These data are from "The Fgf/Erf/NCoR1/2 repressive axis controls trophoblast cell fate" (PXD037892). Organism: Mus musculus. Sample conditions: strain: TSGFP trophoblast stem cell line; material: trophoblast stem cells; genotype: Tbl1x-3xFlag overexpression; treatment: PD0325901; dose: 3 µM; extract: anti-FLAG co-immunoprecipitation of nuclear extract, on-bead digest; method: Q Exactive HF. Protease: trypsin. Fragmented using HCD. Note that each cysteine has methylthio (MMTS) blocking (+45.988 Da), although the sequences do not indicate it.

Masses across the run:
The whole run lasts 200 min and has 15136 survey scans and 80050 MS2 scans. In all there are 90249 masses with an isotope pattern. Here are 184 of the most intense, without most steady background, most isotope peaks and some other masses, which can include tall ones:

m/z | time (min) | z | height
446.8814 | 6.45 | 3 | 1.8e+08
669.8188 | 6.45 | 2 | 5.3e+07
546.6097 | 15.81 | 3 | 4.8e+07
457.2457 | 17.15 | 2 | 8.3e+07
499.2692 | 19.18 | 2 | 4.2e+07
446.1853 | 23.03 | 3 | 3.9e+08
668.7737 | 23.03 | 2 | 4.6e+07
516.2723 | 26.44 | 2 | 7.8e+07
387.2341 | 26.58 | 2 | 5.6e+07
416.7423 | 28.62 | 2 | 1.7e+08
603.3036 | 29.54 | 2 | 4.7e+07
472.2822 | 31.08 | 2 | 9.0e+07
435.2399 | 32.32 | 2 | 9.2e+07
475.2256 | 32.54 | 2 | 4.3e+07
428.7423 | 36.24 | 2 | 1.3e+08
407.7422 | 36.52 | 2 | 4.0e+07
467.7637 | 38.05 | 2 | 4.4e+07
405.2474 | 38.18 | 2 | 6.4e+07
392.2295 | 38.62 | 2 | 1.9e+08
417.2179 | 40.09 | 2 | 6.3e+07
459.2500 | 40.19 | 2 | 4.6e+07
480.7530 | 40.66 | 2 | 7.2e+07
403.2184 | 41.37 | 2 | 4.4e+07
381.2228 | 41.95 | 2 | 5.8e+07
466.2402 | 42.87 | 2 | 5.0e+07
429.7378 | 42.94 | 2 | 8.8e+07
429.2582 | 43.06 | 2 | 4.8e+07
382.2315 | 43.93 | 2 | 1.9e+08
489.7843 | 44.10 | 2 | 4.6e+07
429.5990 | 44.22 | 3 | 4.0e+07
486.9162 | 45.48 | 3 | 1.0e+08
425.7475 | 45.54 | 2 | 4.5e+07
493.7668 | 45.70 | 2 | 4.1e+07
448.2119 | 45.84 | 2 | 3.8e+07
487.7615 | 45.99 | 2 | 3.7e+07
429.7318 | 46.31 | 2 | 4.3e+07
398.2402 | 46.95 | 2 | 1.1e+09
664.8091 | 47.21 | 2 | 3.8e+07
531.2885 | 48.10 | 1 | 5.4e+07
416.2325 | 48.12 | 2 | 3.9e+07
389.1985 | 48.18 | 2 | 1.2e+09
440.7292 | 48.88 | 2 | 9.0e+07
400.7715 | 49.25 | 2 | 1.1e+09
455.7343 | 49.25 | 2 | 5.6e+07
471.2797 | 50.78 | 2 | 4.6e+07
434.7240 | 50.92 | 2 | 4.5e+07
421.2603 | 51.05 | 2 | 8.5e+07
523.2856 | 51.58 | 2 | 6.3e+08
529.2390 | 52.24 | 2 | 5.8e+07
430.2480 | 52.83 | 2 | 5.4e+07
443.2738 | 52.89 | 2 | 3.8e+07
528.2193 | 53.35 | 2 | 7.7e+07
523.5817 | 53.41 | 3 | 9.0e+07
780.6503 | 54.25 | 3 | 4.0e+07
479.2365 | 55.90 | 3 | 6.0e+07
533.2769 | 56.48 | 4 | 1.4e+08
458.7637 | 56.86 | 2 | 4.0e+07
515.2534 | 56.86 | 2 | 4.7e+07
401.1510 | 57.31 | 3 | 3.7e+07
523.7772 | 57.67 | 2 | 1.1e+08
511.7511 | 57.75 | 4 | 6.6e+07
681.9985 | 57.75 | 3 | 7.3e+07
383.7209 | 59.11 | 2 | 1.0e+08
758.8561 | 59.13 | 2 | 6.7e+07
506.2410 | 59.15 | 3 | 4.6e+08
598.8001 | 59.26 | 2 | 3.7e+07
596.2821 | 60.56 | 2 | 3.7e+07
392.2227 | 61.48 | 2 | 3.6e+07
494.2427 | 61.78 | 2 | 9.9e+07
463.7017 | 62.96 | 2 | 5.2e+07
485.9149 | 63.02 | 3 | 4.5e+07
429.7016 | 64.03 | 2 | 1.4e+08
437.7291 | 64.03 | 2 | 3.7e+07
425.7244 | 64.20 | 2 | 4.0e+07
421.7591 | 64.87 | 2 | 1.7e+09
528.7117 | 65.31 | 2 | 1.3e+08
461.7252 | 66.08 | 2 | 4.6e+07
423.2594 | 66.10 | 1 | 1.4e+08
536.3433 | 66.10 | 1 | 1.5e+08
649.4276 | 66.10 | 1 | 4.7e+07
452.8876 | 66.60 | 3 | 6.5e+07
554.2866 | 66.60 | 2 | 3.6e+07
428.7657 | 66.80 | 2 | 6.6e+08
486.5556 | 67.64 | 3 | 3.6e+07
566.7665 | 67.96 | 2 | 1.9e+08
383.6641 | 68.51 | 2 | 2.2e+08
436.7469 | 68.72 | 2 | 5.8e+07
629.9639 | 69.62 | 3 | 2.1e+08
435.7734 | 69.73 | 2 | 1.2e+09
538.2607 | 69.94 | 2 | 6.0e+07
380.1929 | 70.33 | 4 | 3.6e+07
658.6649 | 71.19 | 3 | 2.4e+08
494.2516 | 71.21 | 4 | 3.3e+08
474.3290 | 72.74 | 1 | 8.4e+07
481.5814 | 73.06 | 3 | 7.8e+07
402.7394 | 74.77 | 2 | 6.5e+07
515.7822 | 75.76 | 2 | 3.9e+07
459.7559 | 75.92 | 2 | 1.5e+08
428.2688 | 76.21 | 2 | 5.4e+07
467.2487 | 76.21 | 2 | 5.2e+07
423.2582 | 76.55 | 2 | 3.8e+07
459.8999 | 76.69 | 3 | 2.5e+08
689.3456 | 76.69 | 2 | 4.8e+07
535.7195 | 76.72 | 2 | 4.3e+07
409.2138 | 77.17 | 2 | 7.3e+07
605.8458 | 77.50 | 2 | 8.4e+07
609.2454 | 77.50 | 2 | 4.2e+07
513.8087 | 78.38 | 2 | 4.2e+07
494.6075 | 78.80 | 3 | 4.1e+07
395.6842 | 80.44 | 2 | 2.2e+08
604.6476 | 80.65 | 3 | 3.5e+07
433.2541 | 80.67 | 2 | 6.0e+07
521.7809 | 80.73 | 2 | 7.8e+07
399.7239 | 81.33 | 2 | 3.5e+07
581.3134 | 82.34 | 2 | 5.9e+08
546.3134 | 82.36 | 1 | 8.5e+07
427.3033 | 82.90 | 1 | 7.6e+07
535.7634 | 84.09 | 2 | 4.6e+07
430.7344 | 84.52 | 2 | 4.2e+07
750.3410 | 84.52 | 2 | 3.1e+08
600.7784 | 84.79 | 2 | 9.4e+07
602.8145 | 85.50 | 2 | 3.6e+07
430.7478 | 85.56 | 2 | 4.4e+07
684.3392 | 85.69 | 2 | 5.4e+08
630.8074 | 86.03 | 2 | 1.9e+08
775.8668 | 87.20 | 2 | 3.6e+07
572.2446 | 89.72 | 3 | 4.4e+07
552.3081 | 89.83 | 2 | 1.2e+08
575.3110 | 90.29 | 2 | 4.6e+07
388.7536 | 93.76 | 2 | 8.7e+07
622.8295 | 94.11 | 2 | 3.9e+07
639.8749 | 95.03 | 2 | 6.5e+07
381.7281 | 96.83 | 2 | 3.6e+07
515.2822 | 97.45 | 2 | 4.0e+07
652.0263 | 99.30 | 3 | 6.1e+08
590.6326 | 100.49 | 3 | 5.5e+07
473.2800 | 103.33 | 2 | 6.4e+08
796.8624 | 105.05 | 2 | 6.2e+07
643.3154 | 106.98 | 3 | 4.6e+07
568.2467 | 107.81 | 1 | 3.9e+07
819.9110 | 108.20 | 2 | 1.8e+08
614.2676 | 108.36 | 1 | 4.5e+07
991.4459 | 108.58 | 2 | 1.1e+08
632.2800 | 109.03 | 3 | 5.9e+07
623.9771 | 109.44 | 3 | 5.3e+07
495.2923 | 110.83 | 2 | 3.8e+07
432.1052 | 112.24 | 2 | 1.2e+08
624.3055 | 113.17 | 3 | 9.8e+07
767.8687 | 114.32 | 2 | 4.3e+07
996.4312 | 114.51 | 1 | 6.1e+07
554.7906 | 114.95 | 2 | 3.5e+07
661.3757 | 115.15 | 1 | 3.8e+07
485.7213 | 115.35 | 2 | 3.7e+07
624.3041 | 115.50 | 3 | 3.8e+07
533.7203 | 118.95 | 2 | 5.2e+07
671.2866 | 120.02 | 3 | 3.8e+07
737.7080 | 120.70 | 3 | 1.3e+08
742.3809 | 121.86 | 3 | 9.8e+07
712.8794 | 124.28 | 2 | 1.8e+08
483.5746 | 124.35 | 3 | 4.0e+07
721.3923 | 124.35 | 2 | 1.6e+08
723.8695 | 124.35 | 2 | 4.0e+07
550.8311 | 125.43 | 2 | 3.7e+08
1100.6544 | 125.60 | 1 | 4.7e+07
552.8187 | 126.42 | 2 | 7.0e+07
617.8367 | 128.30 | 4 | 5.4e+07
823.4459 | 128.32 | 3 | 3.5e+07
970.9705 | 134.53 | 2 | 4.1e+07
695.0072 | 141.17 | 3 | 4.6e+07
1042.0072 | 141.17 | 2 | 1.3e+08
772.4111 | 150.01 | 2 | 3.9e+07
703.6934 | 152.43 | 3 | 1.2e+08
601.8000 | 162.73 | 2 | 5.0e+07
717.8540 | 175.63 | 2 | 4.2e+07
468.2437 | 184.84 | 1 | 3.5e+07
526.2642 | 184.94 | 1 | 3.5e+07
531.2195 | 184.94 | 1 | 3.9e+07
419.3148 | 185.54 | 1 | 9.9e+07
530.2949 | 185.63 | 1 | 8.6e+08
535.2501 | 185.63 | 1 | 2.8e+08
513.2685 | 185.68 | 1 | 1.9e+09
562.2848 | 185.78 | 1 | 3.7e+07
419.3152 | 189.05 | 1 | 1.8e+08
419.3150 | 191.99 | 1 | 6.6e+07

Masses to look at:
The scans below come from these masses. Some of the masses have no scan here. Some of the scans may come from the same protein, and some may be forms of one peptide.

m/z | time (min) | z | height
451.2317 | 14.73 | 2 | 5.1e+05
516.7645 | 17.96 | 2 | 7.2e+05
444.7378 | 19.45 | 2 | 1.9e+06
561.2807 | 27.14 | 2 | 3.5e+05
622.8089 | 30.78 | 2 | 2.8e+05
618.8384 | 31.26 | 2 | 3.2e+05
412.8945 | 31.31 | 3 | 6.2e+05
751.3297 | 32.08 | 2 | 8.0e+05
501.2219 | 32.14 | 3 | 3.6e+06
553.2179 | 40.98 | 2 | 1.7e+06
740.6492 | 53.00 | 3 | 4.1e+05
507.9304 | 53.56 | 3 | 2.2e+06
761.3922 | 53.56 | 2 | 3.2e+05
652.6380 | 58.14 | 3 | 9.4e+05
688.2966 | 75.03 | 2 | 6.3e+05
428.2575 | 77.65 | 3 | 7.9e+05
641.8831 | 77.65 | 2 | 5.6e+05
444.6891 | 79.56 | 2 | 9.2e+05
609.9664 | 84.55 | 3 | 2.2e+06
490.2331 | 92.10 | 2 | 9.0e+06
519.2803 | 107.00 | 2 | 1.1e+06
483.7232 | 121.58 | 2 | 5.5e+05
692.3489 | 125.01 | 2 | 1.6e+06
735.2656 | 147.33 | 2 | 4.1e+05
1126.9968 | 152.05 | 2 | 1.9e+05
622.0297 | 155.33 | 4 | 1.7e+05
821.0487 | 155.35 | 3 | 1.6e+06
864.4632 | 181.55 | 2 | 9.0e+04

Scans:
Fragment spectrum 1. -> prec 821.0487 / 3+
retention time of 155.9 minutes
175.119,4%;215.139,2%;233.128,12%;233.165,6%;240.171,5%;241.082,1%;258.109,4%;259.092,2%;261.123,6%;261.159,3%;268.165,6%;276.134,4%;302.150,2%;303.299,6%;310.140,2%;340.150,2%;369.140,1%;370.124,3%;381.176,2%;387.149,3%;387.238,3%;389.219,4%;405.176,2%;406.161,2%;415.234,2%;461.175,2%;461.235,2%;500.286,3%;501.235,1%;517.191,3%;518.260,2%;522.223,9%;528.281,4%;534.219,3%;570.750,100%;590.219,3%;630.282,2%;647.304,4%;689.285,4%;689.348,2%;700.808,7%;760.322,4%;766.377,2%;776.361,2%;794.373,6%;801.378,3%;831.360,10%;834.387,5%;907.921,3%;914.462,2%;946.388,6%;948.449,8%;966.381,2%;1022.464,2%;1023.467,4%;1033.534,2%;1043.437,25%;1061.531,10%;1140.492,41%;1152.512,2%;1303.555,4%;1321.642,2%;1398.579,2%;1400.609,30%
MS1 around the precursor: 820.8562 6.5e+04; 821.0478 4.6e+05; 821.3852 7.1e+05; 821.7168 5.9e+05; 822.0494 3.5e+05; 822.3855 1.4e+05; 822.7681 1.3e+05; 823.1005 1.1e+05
Proposed sequence: LFQEEFPGIPYPPDAAVECHR
Posterior probability: 0.99
Other contenders: none
Fragment matches:
y1: 175.119
y3: 461.175
y4: 590.219
y5: 689.285
y6: 760.322
y7: 831.360
y8: 946.388
y9: 1043.437
y9++: 522.223
y10: 1140.492
y10++: 570.750
y11: 1303.555
y12: 1400.609
y12++: 700.808
y15++: 834.387
y16++: 907.921
b2: 261.159
b3: 389.219
b4: 518.260
b5: 647.304
b6: 794.373
b8: 948.449
b9: 1061.531
b11: 1321.642
b4-NH3: 501.235
b5-NH3: 630.282
b6-H2O: 776.361
a2: 233.165
a6: 766.377
a9: 1033.534
internal-PY-CO: 233.128
internal-EE-H2O: 241.082
internal-QE: 258.109
internal-EE: 259.092
internal-PY: 261.123
internal-PGI: 268.165
internal-FQ: 276.134
internal-FPG: 302.150
internal-PPD: 310.140
internal-QEE-H2O: 369.140
internal-PPDA: 381.176
internal-QEE: 387.149
internal-FQE: 405.176
internal-EEF: 406.161
internal-FPGI: 415.234
internal-PGIPY: 528.281
internal-FQEE: 534.219

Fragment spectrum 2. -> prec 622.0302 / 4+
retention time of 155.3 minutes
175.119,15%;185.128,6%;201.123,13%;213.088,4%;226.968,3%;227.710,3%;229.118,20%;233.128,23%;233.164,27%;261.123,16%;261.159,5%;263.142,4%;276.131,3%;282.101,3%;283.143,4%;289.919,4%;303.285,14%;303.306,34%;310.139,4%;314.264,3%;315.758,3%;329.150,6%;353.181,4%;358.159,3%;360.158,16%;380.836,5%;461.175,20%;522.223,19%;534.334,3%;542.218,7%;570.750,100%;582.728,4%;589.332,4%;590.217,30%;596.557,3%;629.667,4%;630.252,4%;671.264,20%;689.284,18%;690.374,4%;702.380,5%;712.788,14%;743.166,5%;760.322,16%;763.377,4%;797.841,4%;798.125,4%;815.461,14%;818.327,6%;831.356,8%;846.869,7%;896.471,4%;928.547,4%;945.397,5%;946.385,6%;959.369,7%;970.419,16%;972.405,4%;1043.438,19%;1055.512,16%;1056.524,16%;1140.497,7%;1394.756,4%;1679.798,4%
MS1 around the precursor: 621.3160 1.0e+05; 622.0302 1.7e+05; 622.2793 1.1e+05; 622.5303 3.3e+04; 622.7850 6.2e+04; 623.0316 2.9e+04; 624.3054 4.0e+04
Against scan 1, this peptide measures about 23.97 Da heavier. The peaks in common include scan 1's y5, y6, y7, y8, y9, y9++, y10 and y10++. Moved by the same mass: that scan's b4 to 542.218, b5 to 671.264, b6 to 818.327, b8 to 972.405.
Proposed sequence: LFQEEFPGIPYPPDAAVECHR, carrying an aluminium ion in place of three protons (+23.958 Da) at an undetermined site
Posterior probability: 0.90
Other contenders: none
Fragment matches:
y1: 175.119
y3: 461.175
y4: 590.217
y5: 689.284
y6: 760.322
y7: 831.356
y8: 946.385
y9: 1043.438
y9++: 522.223
y10: 1140.497
y10++: 570.750
y10+++: 380.836
b2: 261.159
b4: 542.218
b5: 671.264
b6: 818.327
b8: 972.405
a2: 233.164
internal-VE-CO: 201.123
internal-PD: 213.088
internal-VE: 229.118
internal-PY-CO: 233.128
internal-PY: 261.123
internal-PPD: 310.139

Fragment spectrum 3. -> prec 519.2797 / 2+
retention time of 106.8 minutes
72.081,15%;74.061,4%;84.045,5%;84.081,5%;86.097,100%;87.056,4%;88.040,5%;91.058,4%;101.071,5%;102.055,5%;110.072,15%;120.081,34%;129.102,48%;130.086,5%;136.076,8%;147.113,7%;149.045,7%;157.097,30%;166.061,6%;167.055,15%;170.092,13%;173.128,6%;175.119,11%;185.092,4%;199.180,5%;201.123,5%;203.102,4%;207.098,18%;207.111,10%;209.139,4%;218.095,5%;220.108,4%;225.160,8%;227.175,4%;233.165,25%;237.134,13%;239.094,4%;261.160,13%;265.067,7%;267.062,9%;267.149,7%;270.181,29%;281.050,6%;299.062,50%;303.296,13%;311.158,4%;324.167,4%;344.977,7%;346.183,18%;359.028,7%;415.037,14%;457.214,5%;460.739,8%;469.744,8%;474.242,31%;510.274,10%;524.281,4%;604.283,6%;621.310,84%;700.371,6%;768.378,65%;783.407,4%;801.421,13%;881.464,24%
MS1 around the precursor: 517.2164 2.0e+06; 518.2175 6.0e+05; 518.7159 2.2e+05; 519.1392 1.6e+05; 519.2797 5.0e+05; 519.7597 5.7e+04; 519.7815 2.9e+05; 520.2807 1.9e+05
Proposed sequence: GVLFFQGNR
Posterior probability: 0.99
Other contenders: none
Fragment matches:
y1: 175.119
y3: 346.183
y4: 474.242
y5: 621.310
y5++: 311.158
y6: 768.378
y7: 881.464
b2: 157.097
b3: 270.181
y4-NH3: 457.214
y5-NH3: 604.283
a2: 129.102
prec-H2O++: 510.274
internal-LF-CO: 233.165
internal-LF: 261.160
imm V: 72.081
imm Q-NH3: 84.045
imm L/I: 86.097
imm N: 87.056
imm Q: 101.071
imm F: 120.081

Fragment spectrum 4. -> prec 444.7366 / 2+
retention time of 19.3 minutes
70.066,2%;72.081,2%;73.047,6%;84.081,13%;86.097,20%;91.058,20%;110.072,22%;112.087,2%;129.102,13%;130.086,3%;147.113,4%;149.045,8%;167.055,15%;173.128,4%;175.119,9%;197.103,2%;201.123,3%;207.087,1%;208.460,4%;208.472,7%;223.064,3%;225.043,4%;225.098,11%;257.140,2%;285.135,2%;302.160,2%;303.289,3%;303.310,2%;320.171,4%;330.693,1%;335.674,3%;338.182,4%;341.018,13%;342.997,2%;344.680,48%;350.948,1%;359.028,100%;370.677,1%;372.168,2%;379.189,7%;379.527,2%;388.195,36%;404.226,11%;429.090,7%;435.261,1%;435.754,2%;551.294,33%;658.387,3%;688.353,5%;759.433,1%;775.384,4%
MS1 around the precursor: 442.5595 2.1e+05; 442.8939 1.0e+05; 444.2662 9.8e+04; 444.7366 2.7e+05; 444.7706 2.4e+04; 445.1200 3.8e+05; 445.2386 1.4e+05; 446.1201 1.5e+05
Proposed sequence: ISHFTQR
Posterior probability: 0.99
Other contenders: none
Fragment matches:
y1: 175.119
y3: 404.226
y4: 551.294
y5: 688.353
y5++: 344.680
y6: 775.384
y6++: 388.195
b2: 201.123
b3: 338.182
y5-H2O++: 335.674
y6-H2O++: 379.189
b3-H2O: 320.171
a2: 173.128
internal-SH-CO: 197.103
internal-SH-H2O: 207.087
internal-SH: 225.098
internal-HF-CO: 257.140
internal-HF: 285.135
internal-SHF: 372.168
imm L/I: 86.097
imm H: 110.072
imm R-NH3: 112.087

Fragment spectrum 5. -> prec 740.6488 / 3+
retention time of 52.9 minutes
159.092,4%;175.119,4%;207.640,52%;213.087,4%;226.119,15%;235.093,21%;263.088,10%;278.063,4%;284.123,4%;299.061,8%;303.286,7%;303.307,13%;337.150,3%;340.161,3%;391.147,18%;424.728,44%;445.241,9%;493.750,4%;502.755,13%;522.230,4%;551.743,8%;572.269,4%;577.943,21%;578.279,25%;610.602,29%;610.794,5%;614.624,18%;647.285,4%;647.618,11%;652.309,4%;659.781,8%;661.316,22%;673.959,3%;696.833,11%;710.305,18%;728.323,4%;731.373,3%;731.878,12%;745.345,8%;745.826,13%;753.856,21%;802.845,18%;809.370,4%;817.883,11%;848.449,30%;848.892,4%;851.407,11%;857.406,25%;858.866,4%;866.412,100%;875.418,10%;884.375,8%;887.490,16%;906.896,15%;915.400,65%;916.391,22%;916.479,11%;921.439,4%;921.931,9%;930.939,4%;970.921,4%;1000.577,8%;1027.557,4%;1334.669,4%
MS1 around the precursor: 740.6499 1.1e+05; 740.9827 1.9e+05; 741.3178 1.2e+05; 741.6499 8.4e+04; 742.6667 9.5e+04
Proposed sequence: LCQPQNATTDSS(ph)PPREHGR
Posterior probability: 0.85
Other contenders: LCQPQNATTDS(ph)SPPREHGR - 0.10
These differ only in where the modification sits.
Fragment matches for the leading candidate:
y1: 175.119
y7: 848.449
y7++: 424.728
y9++: 551.743
y11++: 659.781
y12++: 710.305
y13++: 745.826
y14++: 802.845
y16++: 915.400
y16+++: 610.602
b2: 263.088
b3: 391.147
y9-H3PO4++: 502.755
y11-H3PO4++: 610.794
y12-H3PO4++: 661.316
y13-H3PO4++: 696.833
y14-H3PO4++: 753.856
y15-H3PO4++: 817.883
y16-H3PO4++: 866.412
y16-NH3++: 906.896
y17-NH3++: 970.921
b8-H2O: 884.375
a2: 235.093
internal-QP: 226.119
internal-CQ: 278.063
internal-PQN: 340.161

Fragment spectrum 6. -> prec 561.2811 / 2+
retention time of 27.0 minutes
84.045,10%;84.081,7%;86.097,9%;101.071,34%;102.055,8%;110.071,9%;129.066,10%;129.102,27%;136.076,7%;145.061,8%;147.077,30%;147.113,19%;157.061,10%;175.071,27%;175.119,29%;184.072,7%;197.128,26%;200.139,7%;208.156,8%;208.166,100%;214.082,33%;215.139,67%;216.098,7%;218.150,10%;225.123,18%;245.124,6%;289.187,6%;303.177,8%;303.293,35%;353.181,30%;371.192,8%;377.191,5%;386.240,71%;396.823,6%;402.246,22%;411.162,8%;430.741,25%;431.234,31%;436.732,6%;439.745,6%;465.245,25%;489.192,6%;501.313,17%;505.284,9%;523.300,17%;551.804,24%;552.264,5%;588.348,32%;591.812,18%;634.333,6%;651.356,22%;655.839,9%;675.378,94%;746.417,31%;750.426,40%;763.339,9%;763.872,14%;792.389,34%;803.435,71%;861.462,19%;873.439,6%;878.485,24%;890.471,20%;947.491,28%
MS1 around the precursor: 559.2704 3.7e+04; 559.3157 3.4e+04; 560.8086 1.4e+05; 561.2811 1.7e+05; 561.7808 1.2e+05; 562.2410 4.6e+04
Proposed sequence: SSGSGASSVVQR
Posterior probability: 0.99
Other contenders: none
Fragment matches:
y1: 175.119
y2: 303.177
y3: 402.246
y4: 501.313
y5: 588.348
y6: 675.378
y7: 746.417
y8: 803.435
y9: 890.471
y10: 947.491
b2: 175.071
y9-NH3: 873.439
y9-H2O++: 436.732
y10-H2O++: 465.245
b2-H2O: 157.061
b3-H2O: 214.082
a2: 147.077
internal-SGA: 216.098
imm Q-NH3: 84.045
imm Q: 101.071

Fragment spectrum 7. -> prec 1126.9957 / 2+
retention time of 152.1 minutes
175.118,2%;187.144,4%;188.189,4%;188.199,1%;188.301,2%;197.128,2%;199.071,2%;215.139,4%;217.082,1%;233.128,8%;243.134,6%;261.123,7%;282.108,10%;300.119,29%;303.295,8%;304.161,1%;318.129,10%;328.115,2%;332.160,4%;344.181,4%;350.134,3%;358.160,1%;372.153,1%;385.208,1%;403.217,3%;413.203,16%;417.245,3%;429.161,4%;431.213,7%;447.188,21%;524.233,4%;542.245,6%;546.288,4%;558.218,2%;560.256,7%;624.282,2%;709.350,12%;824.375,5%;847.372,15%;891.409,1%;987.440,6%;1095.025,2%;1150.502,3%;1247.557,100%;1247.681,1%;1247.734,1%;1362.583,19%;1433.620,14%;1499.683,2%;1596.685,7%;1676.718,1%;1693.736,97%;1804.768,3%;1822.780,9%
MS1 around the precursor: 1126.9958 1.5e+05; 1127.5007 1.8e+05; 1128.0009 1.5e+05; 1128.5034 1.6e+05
Proposed sequence: DTTLEPYADPYYDYEIER
Posterior probability: 0.99
Other contenders: none
Fragment matches:
y1: 175.118
y2: 304.161
y3: 417.245
y4: 546.288
y5: 709.350
y6: 824.375
y7: 987.440
y8: 1150.502
y9: 1247.557
y9++: 624.282
y10: 1362.583
y11: 1433.620
y12: 1596.685
y13: 1693.736
y13++: 847.372
y14: 1822.780
b2: 217.082
b3: 318.129
b4: 431.213
b5: 560.256
b8: 891.409
y13-NH3: 1676.718
y14-H2O: 1804.768
b2-H2O: 199.071
b3-H2O: 300.119
b4-H2O: 413.203
b5-H2O: 542.245
a4: 403.217
internal-TL-CO: 187.144
internal-TL-H2O: 197.128
internal-TL: 215.139
internal-PY-CO: 233.128
internal-LE: 243.134
internal-PY: 261.123
internal-PYA: 332.160
internal-TLE: 344.181
internal-YAD: 350.134
internal-PYAD: 447.188

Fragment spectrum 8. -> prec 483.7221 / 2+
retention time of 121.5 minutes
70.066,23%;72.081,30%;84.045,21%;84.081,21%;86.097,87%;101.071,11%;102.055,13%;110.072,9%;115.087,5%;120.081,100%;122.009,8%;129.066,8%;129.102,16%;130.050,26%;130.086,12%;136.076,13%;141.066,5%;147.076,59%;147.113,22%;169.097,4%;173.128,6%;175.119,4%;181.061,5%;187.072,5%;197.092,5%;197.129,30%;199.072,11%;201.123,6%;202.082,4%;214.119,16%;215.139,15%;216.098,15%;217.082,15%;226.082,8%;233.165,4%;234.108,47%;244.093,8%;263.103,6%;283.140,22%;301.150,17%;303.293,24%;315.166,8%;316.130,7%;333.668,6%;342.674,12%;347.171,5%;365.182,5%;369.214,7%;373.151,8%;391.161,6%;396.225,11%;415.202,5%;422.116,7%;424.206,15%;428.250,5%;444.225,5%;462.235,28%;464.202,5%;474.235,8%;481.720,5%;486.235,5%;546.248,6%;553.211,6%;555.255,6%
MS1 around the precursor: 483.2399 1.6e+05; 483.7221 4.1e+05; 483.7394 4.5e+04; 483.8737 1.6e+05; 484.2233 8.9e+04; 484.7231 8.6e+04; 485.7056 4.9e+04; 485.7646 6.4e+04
Proposed sequence: VNSILGCSQ
Posterior probability: 0.99
Other contenders: none
Fragment matches:
y1: 147.076
y2: 234.108
y5: 553.211
b2: 214.119
b3: 301.150
y1-H2O: 129.066
y1-NH3: 130.050
y2-H2O: 216.098
y2-NH3: 217.082
y4-H2O: 422.116
b2-NH3: 197.092
b3-H2O: 283.140
b4-H2O: 396.225
internal-NSI: 315.166
internal-NSIL: 428.250
imm V: 72.081
imm Q-NH3: 84.045
imm L/I: 86.097
imm Q: 101.071

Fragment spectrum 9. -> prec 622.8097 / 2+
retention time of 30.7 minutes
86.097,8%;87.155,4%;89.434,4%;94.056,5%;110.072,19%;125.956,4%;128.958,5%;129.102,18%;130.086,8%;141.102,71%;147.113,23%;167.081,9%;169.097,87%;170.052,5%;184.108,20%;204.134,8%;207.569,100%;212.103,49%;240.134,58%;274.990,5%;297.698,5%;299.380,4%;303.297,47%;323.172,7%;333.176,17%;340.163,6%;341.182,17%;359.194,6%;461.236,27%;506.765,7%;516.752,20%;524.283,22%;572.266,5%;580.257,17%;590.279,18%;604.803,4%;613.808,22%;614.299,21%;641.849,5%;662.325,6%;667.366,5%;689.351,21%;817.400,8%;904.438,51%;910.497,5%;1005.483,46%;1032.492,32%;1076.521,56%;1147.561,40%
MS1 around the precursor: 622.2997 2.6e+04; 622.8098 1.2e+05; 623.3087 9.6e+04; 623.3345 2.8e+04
Proposed sequence: PAATSQVEGAGEK
Posterior probability: 0.99
Other contenders: none
Fragment matches:
y1: 147.113
y3: 333.176
y5: 461.236
y6: 590.279
y7: 689.351
y8: 817.400
y9: 904.438
y10: 1005.483
y11: 1076.521
y12: 1147.561
b2: 169.097
b3: 240.134
b4: 341.182
y1-H2O: 129.102
y1-NH3: 130.086
y6-H2O: 572.266
b4-H2O: 323.172
a2: 141.102
prec-H2O++: 613.808
prec-NH3++: 614.299

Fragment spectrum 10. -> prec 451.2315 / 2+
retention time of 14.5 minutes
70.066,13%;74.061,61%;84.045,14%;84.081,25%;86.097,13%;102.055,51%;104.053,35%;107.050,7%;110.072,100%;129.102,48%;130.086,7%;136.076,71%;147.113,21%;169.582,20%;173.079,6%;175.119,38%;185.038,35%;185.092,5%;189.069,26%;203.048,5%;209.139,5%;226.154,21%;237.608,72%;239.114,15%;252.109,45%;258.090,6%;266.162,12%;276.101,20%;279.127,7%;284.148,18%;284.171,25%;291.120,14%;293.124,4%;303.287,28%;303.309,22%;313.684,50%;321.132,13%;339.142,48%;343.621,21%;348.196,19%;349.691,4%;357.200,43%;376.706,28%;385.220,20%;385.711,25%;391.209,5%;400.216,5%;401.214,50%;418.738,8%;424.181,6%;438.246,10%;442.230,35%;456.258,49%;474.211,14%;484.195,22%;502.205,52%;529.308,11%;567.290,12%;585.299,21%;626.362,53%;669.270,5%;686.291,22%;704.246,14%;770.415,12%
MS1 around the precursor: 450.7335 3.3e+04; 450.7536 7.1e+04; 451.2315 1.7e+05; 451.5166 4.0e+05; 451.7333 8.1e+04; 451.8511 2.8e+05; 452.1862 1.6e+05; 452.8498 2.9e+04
Proposed sequence: MGSPKPER
Posterior probability: 0.99
Other contenders: none
Fragment matches:
y1: 175.119
y3: 401.214
y4: 529.308
y5: 626.362
y5++: 313.684
y6++: 357.200
y7: 770.415
y7++: 385.711
b2: 189.069
b3: 276.101
y6-H2O++: 348.196
y7-H2O++: 376.706
b3-H2O: 258.090
prec-H2O++: 442.230
imm P: 70.066
imm E-H2O: 84.045
imm K-NH3: 84.081
imm E: 102.055
imm M: 104.053

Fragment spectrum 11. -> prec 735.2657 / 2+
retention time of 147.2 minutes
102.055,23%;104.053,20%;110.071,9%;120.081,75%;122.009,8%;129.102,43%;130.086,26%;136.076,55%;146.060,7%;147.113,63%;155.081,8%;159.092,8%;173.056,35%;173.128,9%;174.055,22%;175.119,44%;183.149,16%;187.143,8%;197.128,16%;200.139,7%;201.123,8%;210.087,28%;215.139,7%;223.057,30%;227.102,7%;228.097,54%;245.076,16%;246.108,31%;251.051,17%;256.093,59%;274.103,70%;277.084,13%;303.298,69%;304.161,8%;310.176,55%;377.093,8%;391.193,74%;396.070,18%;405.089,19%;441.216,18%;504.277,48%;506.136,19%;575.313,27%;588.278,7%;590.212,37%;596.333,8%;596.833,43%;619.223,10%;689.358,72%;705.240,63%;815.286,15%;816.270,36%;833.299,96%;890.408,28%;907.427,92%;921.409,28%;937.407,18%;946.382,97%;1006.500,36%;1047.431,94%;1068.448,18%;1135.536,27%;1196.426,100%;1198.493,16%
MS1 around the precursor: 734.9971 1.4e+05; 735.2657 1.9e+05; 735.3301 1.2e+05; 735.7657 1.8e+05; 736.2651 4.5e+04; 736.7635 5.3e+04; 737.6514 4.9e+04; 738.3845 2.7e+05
Proposed sequence: DGTCTLQDCMYK
Posterior probability: 0.99
Other contenders: none
Fragment matches:
y1: 147.113
y2: 310.176
y3: 441.216
y4: 590.212
y5: 705.240
y6: 833.299
y7: 946.382
y8: 1047.431
y9: 1196.426
b2: 173.056
b3: 274.103
y1-H2O: 129.102
y1-NH3: 130.086
y6-H2O: 815.286
y6-NH3: 816.270
b3-H2O: 256.093
b4-H2O: 405.089
b5-H2O: 506.136
b6-H2O: 619.223
a3: 246.108
internal-TL-CO: 187.143
internal-TL-H2O: 197.128
internal-TL: 215.139
internal-TC-CO: 223.057
internal-TC: 251.051
internal-DCM: 396.070
imm M: 104.053
imm Y: 136.076

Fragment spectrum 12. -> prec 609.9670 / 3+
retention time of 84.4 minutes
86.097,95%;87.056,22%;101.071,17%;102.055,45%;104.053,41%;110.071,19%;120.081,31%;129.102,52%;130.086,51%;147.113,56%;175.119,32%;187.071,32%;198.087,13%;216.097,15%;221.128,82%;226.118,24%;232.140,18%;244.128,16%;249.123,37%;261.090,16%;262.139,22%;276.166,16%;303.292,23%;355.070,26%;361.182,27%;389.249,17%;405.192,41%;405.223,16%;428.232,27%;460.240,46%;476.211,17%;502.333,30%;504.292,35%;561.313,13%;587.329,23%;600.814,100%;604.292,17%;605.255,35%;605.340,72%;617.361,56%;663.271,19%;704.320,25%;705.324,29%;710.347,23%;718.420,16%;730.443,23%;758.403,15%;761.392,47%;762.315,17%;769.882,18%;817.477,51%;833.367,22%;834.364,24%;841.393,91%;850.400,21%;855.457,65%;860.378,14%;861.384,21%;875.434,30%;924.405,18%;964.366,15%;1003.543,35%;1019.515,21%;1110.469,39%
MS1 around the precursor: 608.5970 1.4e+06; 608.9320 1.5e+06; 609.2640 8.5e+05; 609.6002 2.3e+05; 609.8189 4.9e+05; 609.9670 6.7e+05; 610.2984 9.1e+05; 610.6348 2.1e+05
Proposed sequence: RFTVTIGEDDREFDK
Posterior probability: 0.99
Other contenders: none
Fragment matches:
y1: 147.113
y2: 262.139
y6++: 405.192
y7: 924.405
y9: 1110.469
b3: 405.223
b4: 504.292
b5: 605.340
b6: 718.420
b9: 1019.515
b12++: 710.347
b14++: 841.393
y1-H2O: 129.102
y1-NH3: 130.086
y2-H2O: 244.128
b5-H2O: 587.329
prec-NH3+++: 604.292
imm L/I: 86.097
imm E: 102.055
imm F: 120.081
Probably co-isolated: KNEEMEVMEVEDEGR, charge 3, m/z 608.60; its peaks: y1 175.119, y2 232.140, y3 361.182, y4 476.211, y5 605.255, y6 704.320, y7 833.367, b7 860.378

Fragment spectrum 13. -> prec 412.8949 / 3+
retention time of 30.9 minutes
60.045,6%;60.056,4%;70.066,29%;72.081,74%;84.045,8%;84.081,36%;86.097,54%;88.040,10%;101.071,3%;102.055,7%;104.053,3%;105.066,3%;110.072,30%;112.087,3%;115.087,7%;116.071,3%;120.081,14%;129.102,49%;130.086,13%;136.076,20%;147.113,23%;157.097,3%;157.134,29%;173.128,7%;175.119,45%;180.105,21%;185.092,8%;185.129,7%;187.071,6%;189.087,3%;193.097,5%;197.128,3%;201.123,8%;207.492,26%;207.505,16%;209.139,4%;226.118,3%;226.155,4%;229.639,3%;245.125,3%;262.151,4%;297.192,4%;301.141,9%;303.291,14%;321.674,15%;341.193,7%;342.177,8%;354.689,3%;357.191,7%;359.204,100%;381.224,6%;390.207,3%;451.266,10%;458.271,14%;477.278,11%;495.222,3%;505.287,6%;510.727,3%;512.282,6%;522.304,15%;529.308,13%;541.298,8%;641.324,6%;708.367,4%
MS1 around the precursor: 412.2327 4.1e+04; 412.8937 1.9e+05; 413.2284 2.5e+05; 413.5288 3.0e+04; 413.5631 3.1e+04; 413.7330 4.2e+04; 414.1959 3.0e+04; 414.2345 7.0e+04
Proposed sequence: KPAPGAADAVPSR
Posterior probability: 0.99
Other contenders: none
Fragment matches:
y1: 175.119
y2: 262.151
y3: 359.204
y3++: 180.105
y4: 458.271
y4++: 229.639
y5: 529.308
b2: 226.155
b3: 297.192
b5: 451.266
b6: 522.304
b8: 708.367
b8++: 354.689
b9++: 390.207
y2-NH3: 245.125
y3-H2O: 341.193
y3-NH3: 342.177
y5-NH3: 512.282
b2-NH3++: 105.066
internal-PS-CO: 157.097
internal-PS: 185.092
internal-AD: 187.071
internal-VP: 197.128
internal-APG: 226.118
imm S: 60.045
imm P: 70.066
imm V: 72.081
imm K-NH3: 84.081
imm D: 88.040
imm R-NH3: 112.087

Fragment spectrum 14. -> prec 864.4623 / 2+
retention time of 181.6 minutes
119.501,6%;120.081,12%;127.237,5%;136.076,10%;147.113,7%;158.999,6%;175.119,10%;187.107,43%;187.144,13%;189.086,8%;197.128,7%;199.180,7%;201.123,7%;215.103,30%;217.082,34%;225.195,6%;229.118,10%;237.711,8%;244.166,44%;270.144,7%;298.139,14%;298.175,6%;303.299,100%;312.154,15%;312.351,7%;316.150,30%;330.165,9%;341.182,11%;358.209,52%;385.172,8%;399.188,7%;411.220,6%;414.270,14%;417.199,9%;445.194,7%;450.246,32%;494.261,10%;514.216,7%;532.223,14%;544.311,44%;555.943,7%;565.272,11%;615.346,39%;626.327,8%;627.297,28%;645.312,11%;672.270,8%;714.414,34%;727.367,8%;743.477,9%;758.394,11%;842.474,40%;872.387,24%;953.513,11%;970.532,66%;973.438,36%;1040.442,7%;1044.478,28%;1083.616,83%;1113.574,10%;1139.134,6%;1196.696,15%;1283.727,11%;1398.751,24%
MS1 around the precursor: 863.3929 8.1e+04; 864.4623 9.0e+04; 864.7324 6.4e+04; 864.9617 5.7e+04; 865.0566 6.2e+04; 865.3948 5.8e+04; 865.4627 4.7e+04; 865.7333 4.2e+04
Proposed sequence: DTLDSLLQQVASVNPK
Posterior probability: 0.99
Other contenders: none
Fragment matches:
y1: 147.113
y2: 244.166
y3: 358.209
y5: 544.311
y6: 615.346
y7: 714.414
y8: 842.474
y9: 970.532
y10: 1083.616
y11: 1196.696
y12: 1283.727
y13: 1398.751
b2: 217.082
b3: 330.165
b4: 445.194
b5: 532.223
b6: 645.312
b7: 758.394
b10: 1113.574
y3-NH3: 341.182
y9-NH3: 953.513
b3-H2O: 312.154
b5-H2O: 514.216
b6-H2O: 627.297
a2: 189.086
a4: 417.199
internal-SV: 187.107
internal-SL: 201.123
internal-LD: 229.118
internal-LDS-H2O: 298.139
internal-LDS: 316.150

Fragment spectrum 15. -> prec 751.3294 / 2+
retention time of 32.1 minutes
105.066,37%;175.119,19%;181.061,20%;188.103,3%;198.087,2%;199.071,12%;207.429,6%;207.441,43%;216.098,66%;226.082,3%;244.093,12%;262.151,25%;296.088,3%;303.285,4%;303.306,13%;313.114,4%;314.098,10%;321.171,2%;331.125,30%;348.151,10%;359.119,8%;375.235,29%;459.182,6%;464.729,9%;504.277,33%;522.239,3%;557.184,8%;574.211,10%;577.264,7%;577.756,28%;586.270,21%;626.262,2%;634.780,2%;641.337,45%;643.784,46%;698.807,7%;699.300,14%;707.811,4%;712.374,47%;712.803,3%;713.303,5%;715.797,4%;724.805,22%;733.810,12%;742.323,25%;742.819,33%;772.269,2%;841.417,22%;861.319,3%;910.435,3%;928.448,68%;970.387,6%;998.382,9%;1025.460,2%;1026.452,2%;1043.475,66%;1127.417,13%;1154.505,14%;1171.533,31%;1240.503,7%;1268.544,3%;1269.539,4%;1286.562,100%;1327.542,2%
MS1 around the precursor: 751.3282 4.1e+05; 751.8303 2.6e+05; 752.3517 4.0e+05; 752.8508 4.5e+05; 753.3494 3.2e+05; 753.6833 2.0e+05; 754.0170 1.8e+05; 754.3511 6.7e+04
Proposed sequence: SQDQDSEAHELSR
Posterior probability: 0.99
Other contenders: none
Fragment matches:
y1: 175.119
y2: 262.151
y3: 375.235
y4: 504.277
y5: 641.337
y6: 712.374
y7: 841.417
y8: 928.448
y8++: 464.729
y9: 1043.475
y9++: 522.239
y10: 1171.533
y10++: 586.270
y11: 1286.562
y11++: 643.784
y12++: 707.811
b2: 216.098
b3: 331.125
b4: 459.182
b5: 574.211
b8: 861.319
b9: 998.382
b10: 1127.417
b11: 1240.503
b12: 1327.542
y8-H2O: 910.435
y9-H2O: 1025.460
y9-NH3: 1026.452
y10-NH3: 1154.505
y10-H2O++: 577.264
y10-NH3++: 577.756
y11-H2O: 1268.544
y11-NH3: 1269.539
y11-H2O++: 634.780
y12-H2O++: 698.807
y12-NH3++: 699.300
b2-H2O: 198.087
b2-NH3: 199.071
b3-H2O: 313.114
b3-NH3: 314.098
b5-NH3: 557.184
b7-H2O: 772.269
a2: 188.103
a9: 970.387
prec-H2O++: 742.323
prec-NH3++: 742.819
internal-QD: 244.093
internal-DQD: 359.119

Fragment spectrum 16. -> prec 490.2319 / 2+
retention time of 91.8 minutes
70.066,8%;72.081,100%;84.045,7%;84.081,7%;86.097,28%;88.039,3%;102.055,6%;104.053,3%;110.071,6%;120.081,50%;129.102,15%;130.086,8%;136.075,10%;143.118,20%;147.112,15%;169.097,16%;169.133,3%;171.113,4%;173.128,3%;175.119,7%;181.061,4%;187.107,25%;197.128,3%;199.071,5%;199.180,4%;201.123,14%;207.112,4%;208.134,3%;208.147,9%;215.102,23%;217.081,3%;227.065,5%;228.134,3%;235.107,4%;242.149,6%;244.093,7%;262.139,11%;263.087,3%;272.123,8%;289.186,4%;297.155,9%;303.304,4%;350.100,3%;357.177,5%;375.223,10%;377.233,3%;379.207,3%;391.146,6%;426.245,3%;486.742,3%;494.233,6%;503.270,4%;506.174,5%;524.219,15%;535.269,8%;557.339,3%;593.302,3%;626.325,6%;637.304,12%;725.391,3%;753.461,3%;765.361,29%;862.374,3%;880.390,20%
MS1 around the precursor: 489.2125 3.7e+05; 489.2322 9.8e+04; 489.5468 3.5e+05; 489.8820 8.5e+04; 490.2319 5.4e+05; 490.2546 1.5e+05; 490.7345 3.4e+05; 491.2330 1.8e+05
Proposed sequence: VDGALCLDK
Posterior probability: 0.99
Other contenders: none
Fragment matches:
y1: 147.112
y2: 262.139
y3: 375.223
y4: 524.219
y5: 637.304
y7: 765.361
y8: 880.390
b2: 215.102
b3: 272.123
y1-H2O: 129.102
y1-NH3: 130.086
y8-H2O: 862.374
a2: 187.107
internal-GAL: 242.149
internal-DGA: 244.093
internal-LC: 263.087
internal-DGAL: 357.177
internal-GALC: 391.146
imm V: 72.081
imm K-NH3: 84.081
imm L/I: 86.097
imm D: 88.039

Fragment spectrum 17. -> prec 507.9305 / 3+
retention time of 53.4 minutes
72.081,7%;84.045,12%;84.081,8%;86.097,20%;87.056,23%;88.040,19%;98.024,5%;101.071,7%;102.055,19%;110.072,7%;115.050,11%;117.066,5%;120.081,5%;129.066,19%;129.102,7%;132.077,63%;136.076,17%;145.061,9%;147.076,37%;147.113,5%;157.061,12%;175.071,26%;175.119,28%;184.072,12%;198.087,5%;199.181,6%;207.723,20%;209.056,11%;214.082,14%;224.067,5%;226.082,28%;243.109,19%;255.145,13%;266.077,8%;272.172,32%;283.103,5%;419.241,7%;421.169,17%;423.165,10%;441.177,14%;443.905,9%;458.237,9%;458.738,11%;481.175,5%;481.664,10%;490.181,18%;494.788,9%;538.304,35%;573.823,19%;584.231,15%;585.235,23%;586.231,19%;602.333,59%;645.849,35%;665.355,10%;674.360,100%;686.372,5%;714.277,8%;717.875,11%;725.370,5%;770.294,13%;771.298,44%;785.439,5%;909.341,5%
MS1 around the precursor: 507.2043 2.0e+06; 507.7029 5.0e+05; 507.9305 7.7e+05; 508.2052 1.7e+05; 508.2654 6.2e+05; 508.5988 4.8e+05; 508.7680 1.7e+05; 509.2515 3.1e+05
Proposed sequence: SSGSGASSVVQRPFR
Posterior probability: 0.99
Other contenders: none
Fragment matches:
y1: 175.119
y3: 419.241
y8++: 494.788
y9++: 538.304
y10++: 573.823
y11++: 602.333
y12++: 645.849
y13++: 674.360
y14++: 717.875
b2: 175.071
y5-NH3: 686.372
y6-NH3: 785.439
y13-H2O++: 665.355
b2-H2O: 157.061
b3-H2O: 214.082
a2: 147.076
imm V: 72.081
imm Q-NH3: 84.045
imm Q: 101.071
imm F: 120.081

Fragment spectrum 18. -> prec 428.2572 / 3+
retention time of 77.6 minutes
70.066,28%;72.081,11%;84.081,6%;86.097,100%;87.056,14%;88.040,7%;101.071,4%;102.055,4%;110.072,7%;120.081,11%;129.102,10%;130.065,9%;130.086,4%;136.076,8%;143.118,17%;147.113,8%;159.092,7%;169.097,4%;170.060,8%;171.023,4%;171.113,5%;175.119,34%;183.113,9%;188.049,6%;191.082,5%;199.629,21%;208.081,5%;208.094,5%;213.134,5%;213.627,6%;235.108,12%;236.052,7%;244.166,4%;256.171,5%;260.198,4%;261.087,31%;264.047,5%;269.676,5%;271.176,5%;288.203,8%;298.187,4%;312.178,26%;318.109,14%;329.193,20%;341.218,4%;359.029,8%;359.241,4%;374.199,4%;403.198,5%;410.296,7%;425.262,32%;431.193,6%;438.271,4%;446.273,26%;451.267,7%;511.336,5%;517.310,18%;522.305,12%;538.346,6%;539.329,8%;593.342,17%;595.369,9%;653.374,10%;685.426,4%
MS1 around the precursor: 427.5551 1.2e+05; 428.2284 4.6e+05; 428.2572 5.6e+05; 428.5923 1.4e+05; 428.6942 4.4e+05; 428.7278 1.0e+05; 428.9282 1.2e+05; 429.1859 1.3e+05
Proposed sequence: RATPINLASAIR
Posterior probability: 0.99
Other contenders: none
Fragment matches:
y1: 175.119
y2: 288.203
y3: 359.241
y4: 446.273
y5: 517.310
b3: 329.193
b4++: 213.627
b5: 539.329
b6: 653.374
y2-NH3: 271.176
b5-NH3: 522.305
a5: 511.336
internal-INL: 341.218
internal-PINL: 438.271
imm P: 70.066
imm L/I: 86.097
imm N: 87.056

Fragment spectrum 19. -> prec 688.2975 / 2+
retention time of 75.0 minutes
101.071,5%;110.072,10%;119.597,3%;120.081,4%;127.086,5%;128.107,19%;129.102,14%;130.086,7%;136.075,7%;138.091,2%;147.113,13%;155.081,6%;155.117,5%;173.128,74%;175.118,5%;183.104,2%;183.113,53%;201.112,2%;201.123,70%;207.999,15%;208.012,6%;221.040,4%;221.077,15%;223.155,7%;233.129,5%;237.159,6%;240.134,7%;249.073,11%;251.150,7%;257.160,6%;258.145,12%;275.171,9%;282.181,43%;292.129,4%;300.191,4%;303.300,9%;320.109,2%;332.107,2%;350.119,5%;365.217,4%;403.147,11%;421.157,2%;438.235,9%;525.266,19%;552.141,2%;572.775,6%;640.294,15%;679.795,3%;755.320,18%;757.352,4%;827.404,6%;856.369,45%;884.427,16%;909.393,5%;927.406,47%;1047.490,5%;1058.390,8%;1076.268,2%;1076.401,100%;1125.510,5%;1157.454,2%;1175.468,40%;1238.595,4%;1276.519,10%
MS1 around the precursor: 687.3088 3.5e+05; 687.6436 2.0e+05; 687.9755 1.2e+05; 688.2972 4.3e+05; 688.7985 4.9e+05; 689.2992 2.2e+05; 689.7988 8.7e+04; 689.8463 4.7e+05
Proposed sequence: VTVCATDDSYQK
Posterior probability: 0.99
Other contenders: none
Fragment matches:
y1: 147.113
y2: 275.171
y3: 438.235
y4: 525.266
y5: 640.294
y6: 755.320
y7: 856.369
y8: 927.406
y9: 1076.401
y10: 1175.468
y11: 1276.519
b2: 201.123
b3: 300.191
y1-H2O: 129.102
y1-NH3: 130.086
y2-H2O: 257.160
y2-NH3: 258.145
y8-H2O: 909.393
y9-H2O: 1058.390
y10-H2O: 1157.454
b2-H2O: 183.113
b3-H2O: 282.181
a2: 173.128
internal-CA: 221.040
internal-VC-CO: 221.077
internal-VC: 249.073
internal-YQ: 292.129
internal-VCA: 320.109
internal-TDD: 332.107
internal-TVC: 350.119
internal-ATDD: 403.147
internal-TVCA: 421.157
imm Q: 101.071
imm Y: 136.075

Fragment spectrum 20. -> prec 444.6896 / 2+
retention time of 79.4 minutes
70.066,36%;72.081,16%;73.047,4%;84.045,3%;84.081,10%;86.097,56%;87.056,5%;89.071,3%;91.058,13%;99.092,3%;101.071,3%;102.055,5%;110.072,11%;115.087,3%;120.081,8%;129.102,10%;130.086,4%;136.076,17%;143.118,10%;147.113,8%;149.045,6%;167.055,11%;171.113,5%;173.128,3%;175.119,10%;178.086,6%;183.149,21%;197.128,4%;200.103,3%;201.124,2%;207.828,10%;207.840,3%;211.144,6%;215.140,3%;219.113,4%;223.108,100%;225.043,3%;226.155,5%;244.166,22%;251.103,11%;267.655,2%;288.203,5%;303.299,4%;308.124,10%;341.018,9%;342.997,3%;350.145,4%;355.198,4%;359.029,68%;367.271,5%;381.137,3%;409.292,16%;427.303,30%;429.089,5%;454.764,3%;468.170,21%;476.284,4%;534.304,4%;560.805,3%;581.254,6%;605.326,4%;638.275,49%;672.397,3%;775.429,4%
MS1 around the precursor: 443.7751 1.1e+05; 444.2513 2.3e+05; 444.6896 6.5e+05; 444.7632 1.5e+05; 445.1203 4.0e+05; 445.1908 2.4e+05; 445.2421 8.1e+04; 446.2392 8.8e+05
Proposed sequence: SYGLSCGR
Posterior probability: 0.98
Other contenders: none
Fragment matches:
y1: 175.119
y3: 381.137
y4: 468.170
y5: 581.254
y6: 638.275
b2: 251.103
b3: 308.124
a2: 223.108
imm L/I: 86.097
imm Y: 136.076

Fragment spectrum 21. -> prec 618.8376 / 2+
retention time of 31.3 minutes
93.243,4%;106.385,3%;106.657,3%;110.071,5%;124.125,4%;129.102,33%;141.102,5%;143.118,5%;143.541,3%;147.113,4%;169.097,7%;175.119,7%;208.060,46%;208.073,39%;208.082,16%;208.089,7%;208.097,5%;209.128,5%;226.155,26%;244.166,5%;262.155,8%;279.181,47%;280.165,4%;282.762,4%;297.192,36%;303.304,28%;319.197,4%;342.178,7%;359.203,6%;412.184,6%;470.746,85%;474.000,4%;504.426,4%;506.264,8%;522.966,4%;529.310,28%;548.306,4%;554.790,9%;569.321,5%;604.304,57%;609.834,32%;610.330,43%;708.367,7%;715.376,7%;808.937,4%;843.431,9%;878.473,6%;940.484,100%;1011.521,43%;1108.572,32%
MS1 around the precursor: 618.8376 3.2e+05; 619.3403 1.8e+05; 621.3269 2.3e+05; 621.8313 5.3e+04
Same neutral mass as scan 13, at another charge and at about the same time. The peaks in common include scan 13's b2, b3, b8, y1, y3 and y5.
Proposed sequence: KPAPGAADAVPSR
Posterior probability: 0.99
Other contenders: none
Fragment matches:
y1: 175.119
y3: 359.203
y5: 529.310
y7: 715.376
y9: 843.431
y10: 940.484
y10++: 470.746
y11: 1011.521
y11++: 506.264
y12: 1108.572
y12++: 554.790
b2: 226.155
b3: 297.192
b8: 708.367
b10: 878.473
y3-NH3: 342.178
b2-NH3: 209.128
b3-H2O: 279.181
b3-NH3: 280.165
prec-H2O++: 609.834
prec-NH3++: 610.330
internal-PA-CO: 141.102
internal-PA: 169.097
internal-PGAAD: 412.184

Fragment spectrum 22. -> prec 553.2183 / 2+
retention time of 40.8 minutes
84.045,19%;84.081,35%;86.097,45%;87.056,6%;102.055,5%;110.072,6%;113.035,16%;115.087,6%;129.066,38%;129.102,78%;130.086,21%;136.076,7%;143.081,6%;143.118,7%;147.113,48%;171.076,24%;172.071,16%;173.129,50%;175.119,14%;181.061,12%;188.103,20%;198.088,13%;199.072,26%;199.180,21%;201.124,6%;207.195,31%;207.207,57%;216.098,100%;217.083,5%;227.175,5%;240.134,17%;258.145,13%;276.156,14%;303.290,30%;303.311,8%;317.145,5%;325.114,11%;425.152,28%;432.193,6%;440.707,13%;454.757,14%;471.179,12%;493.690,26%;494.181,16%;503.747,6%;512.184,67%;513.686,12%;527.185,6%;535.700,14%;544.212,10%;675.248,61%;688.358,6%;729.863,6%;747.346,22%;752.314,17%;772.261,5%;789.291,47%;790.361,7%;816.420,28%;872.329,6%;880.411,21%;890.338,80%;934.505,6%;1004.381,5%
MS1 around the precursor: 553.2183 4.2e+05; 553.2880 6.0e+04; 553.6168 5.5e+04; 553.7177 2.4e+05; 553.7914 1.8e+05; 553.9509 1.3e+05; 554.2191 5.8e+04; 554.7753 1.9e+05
Proposed sequence: TNTNYSCEK
Posterior probability: 0.99
Other contenders: none
Fragment matches:
y1: 147.113
y2: 276.156
y3: 425.152
y4: 512.184
y5: 675.248
y6: 789.291
y7: 890.338
y8: 1004.381
b2: 216.098
b3: 317.145
y1-H2O: 129.102
y1-NH3: 130.086
y2-H2O: 258.145
y6-NH3: 772.261
y7-H2O: 872.329
y8-H2O++: 493.690
b2-H2O: 198.088
b2-NH3: 199.072
a2: 188.103
prec-H2O++: 544.212
imm E-H2O: 84.045
imm K-NH3: 84.081
imm N: 87.056
imm E: 102.055
imm Y: 136.076

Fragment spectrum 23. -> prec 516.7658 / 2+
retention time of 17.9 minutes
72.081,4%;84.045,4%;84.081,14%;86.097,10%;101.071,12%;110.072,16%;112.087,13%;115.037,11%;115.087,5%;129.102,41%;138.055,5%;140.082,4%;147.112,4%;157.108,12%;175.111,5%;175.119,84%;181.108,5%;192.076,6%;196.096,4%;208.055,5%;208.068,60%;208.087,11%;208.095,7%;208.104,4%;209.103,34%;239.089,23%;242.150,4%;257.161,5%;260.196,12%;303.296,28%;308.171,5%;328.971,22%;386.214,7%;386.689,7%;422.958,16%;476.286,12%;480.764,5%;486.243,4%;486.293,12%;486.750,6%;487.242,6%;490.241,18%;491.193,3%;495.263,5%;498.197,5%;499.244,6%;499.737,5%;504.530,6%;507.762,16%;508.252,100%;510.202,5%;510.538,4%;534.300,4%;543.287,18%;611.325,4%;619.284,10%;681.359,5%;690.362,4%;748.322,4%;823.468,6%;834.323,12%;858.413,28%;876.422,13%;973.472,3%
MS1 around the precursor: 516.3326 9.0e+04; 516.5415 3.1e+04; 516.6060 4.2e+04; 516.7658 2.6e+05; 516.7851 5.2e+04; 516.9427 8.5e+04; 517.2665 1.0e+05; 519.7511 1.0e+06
Proposed sequence: RKEEWER
Posterior probability: 0.99
Other contenders: none
Fragment matches:
y1: 175.119
y3: 490.241
y4: 619.284
y5: 748.322
y6: 876.422
b4: 543.287
b6: 858.413
y1-H2O: 157.108
prec-H2O++: 507.762
prec-NH3++: 508.252
imm E-H2O: 84.045
imm K-NH3: 84.081
imm R-NH3: 112.087

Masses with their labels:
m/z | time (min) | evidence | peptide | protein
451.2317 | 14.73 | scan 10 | MGSPKPER | Zc3h18
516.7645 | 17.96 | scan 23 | RKEEWER | Zc3h18
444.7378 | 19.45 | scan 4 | ISHFTQR | Ell
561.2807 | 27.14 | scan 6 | SSGSGASSVVQR | Ell
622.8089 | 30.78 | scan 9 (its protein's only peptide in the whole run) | PAATSQVEGAGEK | Znf512 (rests on one peptide)
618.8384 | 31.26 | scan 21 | KPAPGAADAVPSR | Ell
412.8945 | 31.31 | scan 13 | KPAPGAADAVPSR | Ell
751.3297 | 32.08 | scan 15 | SQDQDSEAHELSR | Zc3h18
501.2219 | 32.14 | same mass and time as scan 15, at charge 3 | SQDQDSEAHELSR | Zc3h18
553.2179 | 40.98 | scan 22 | TNTNYSCEK | Ell
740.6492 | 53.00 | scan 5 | LCQPQNATTDSS(ph)PPREHGR (site uncertain) | Ell
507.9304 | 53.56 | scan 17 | SSGSGASSVVQRPFR | Ell
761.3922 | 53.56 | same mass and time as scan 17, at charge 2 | SSGSGASSVVQRPFR | Ell
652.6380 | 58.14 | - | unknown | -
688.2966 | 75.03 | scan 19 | VTVCATDDSYQK | Ell
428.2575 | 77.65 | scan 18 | RATPINLASAIR | Ell
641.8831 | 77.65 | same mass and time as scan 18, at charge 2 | RATPINLASAIR | Ell
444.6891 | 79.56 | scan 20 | SYGLSCGR | Ell
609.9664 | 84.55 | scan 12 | RFTVTIGEDDREFDK | Zc3h18
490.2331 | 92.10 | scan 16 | VDGALCLDK | Hpx
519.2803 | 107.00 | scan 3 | GVLFFQGNR | Hpx
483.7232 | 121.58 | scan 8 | VNSILGCSQ | Hpx
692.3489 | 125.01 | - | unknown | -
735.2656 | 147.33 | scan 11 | DGTCTLQDCMYK | Ell
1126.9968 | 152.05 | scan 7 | DTTLEPYADPYYDYEIER | Zc3h18
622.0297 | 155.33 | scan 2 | LFQEEFPGIPYPPDAAVECHR + an aluminium ion in place of three protons (+23.958 Da) (site open) | Hpx
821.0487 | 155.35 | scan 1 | LFQEEFPGIPYPPDAAVECHR | Hpx
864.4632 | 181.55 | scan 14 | DTLDSLLQQVASVNPK | Ell

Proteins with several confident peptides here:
- Scans 1, 2, 3, 8 and 16: 4 peptides of Hemopexin (Hpx, Q91X72). These scans cover residues 130-150, 157-165, 401-409 and 452-460 of its 460 residues.
- Scans 4, 5, 6, 11, 13, 14, 17, 18, 19, 20, 21 and 22: 11 peptides of RNA polymerase II elongation factor ELL (Ell, O08856). These scans cover residues 9-16, 118-129, 164-176, 178-189, 191-205, 237-264, 289-307, 330-336 and 565-573 of its 602 residues.
- Scans 7, 10, 12, 15 and 23: 5 peptides of Zinc finger CCCH domain-containing protein 18 (Zc3h18, Q0P678). These scans cover residues 75-87, 325-339, 357-374, 445-451 and 861-868 of its 948 residues.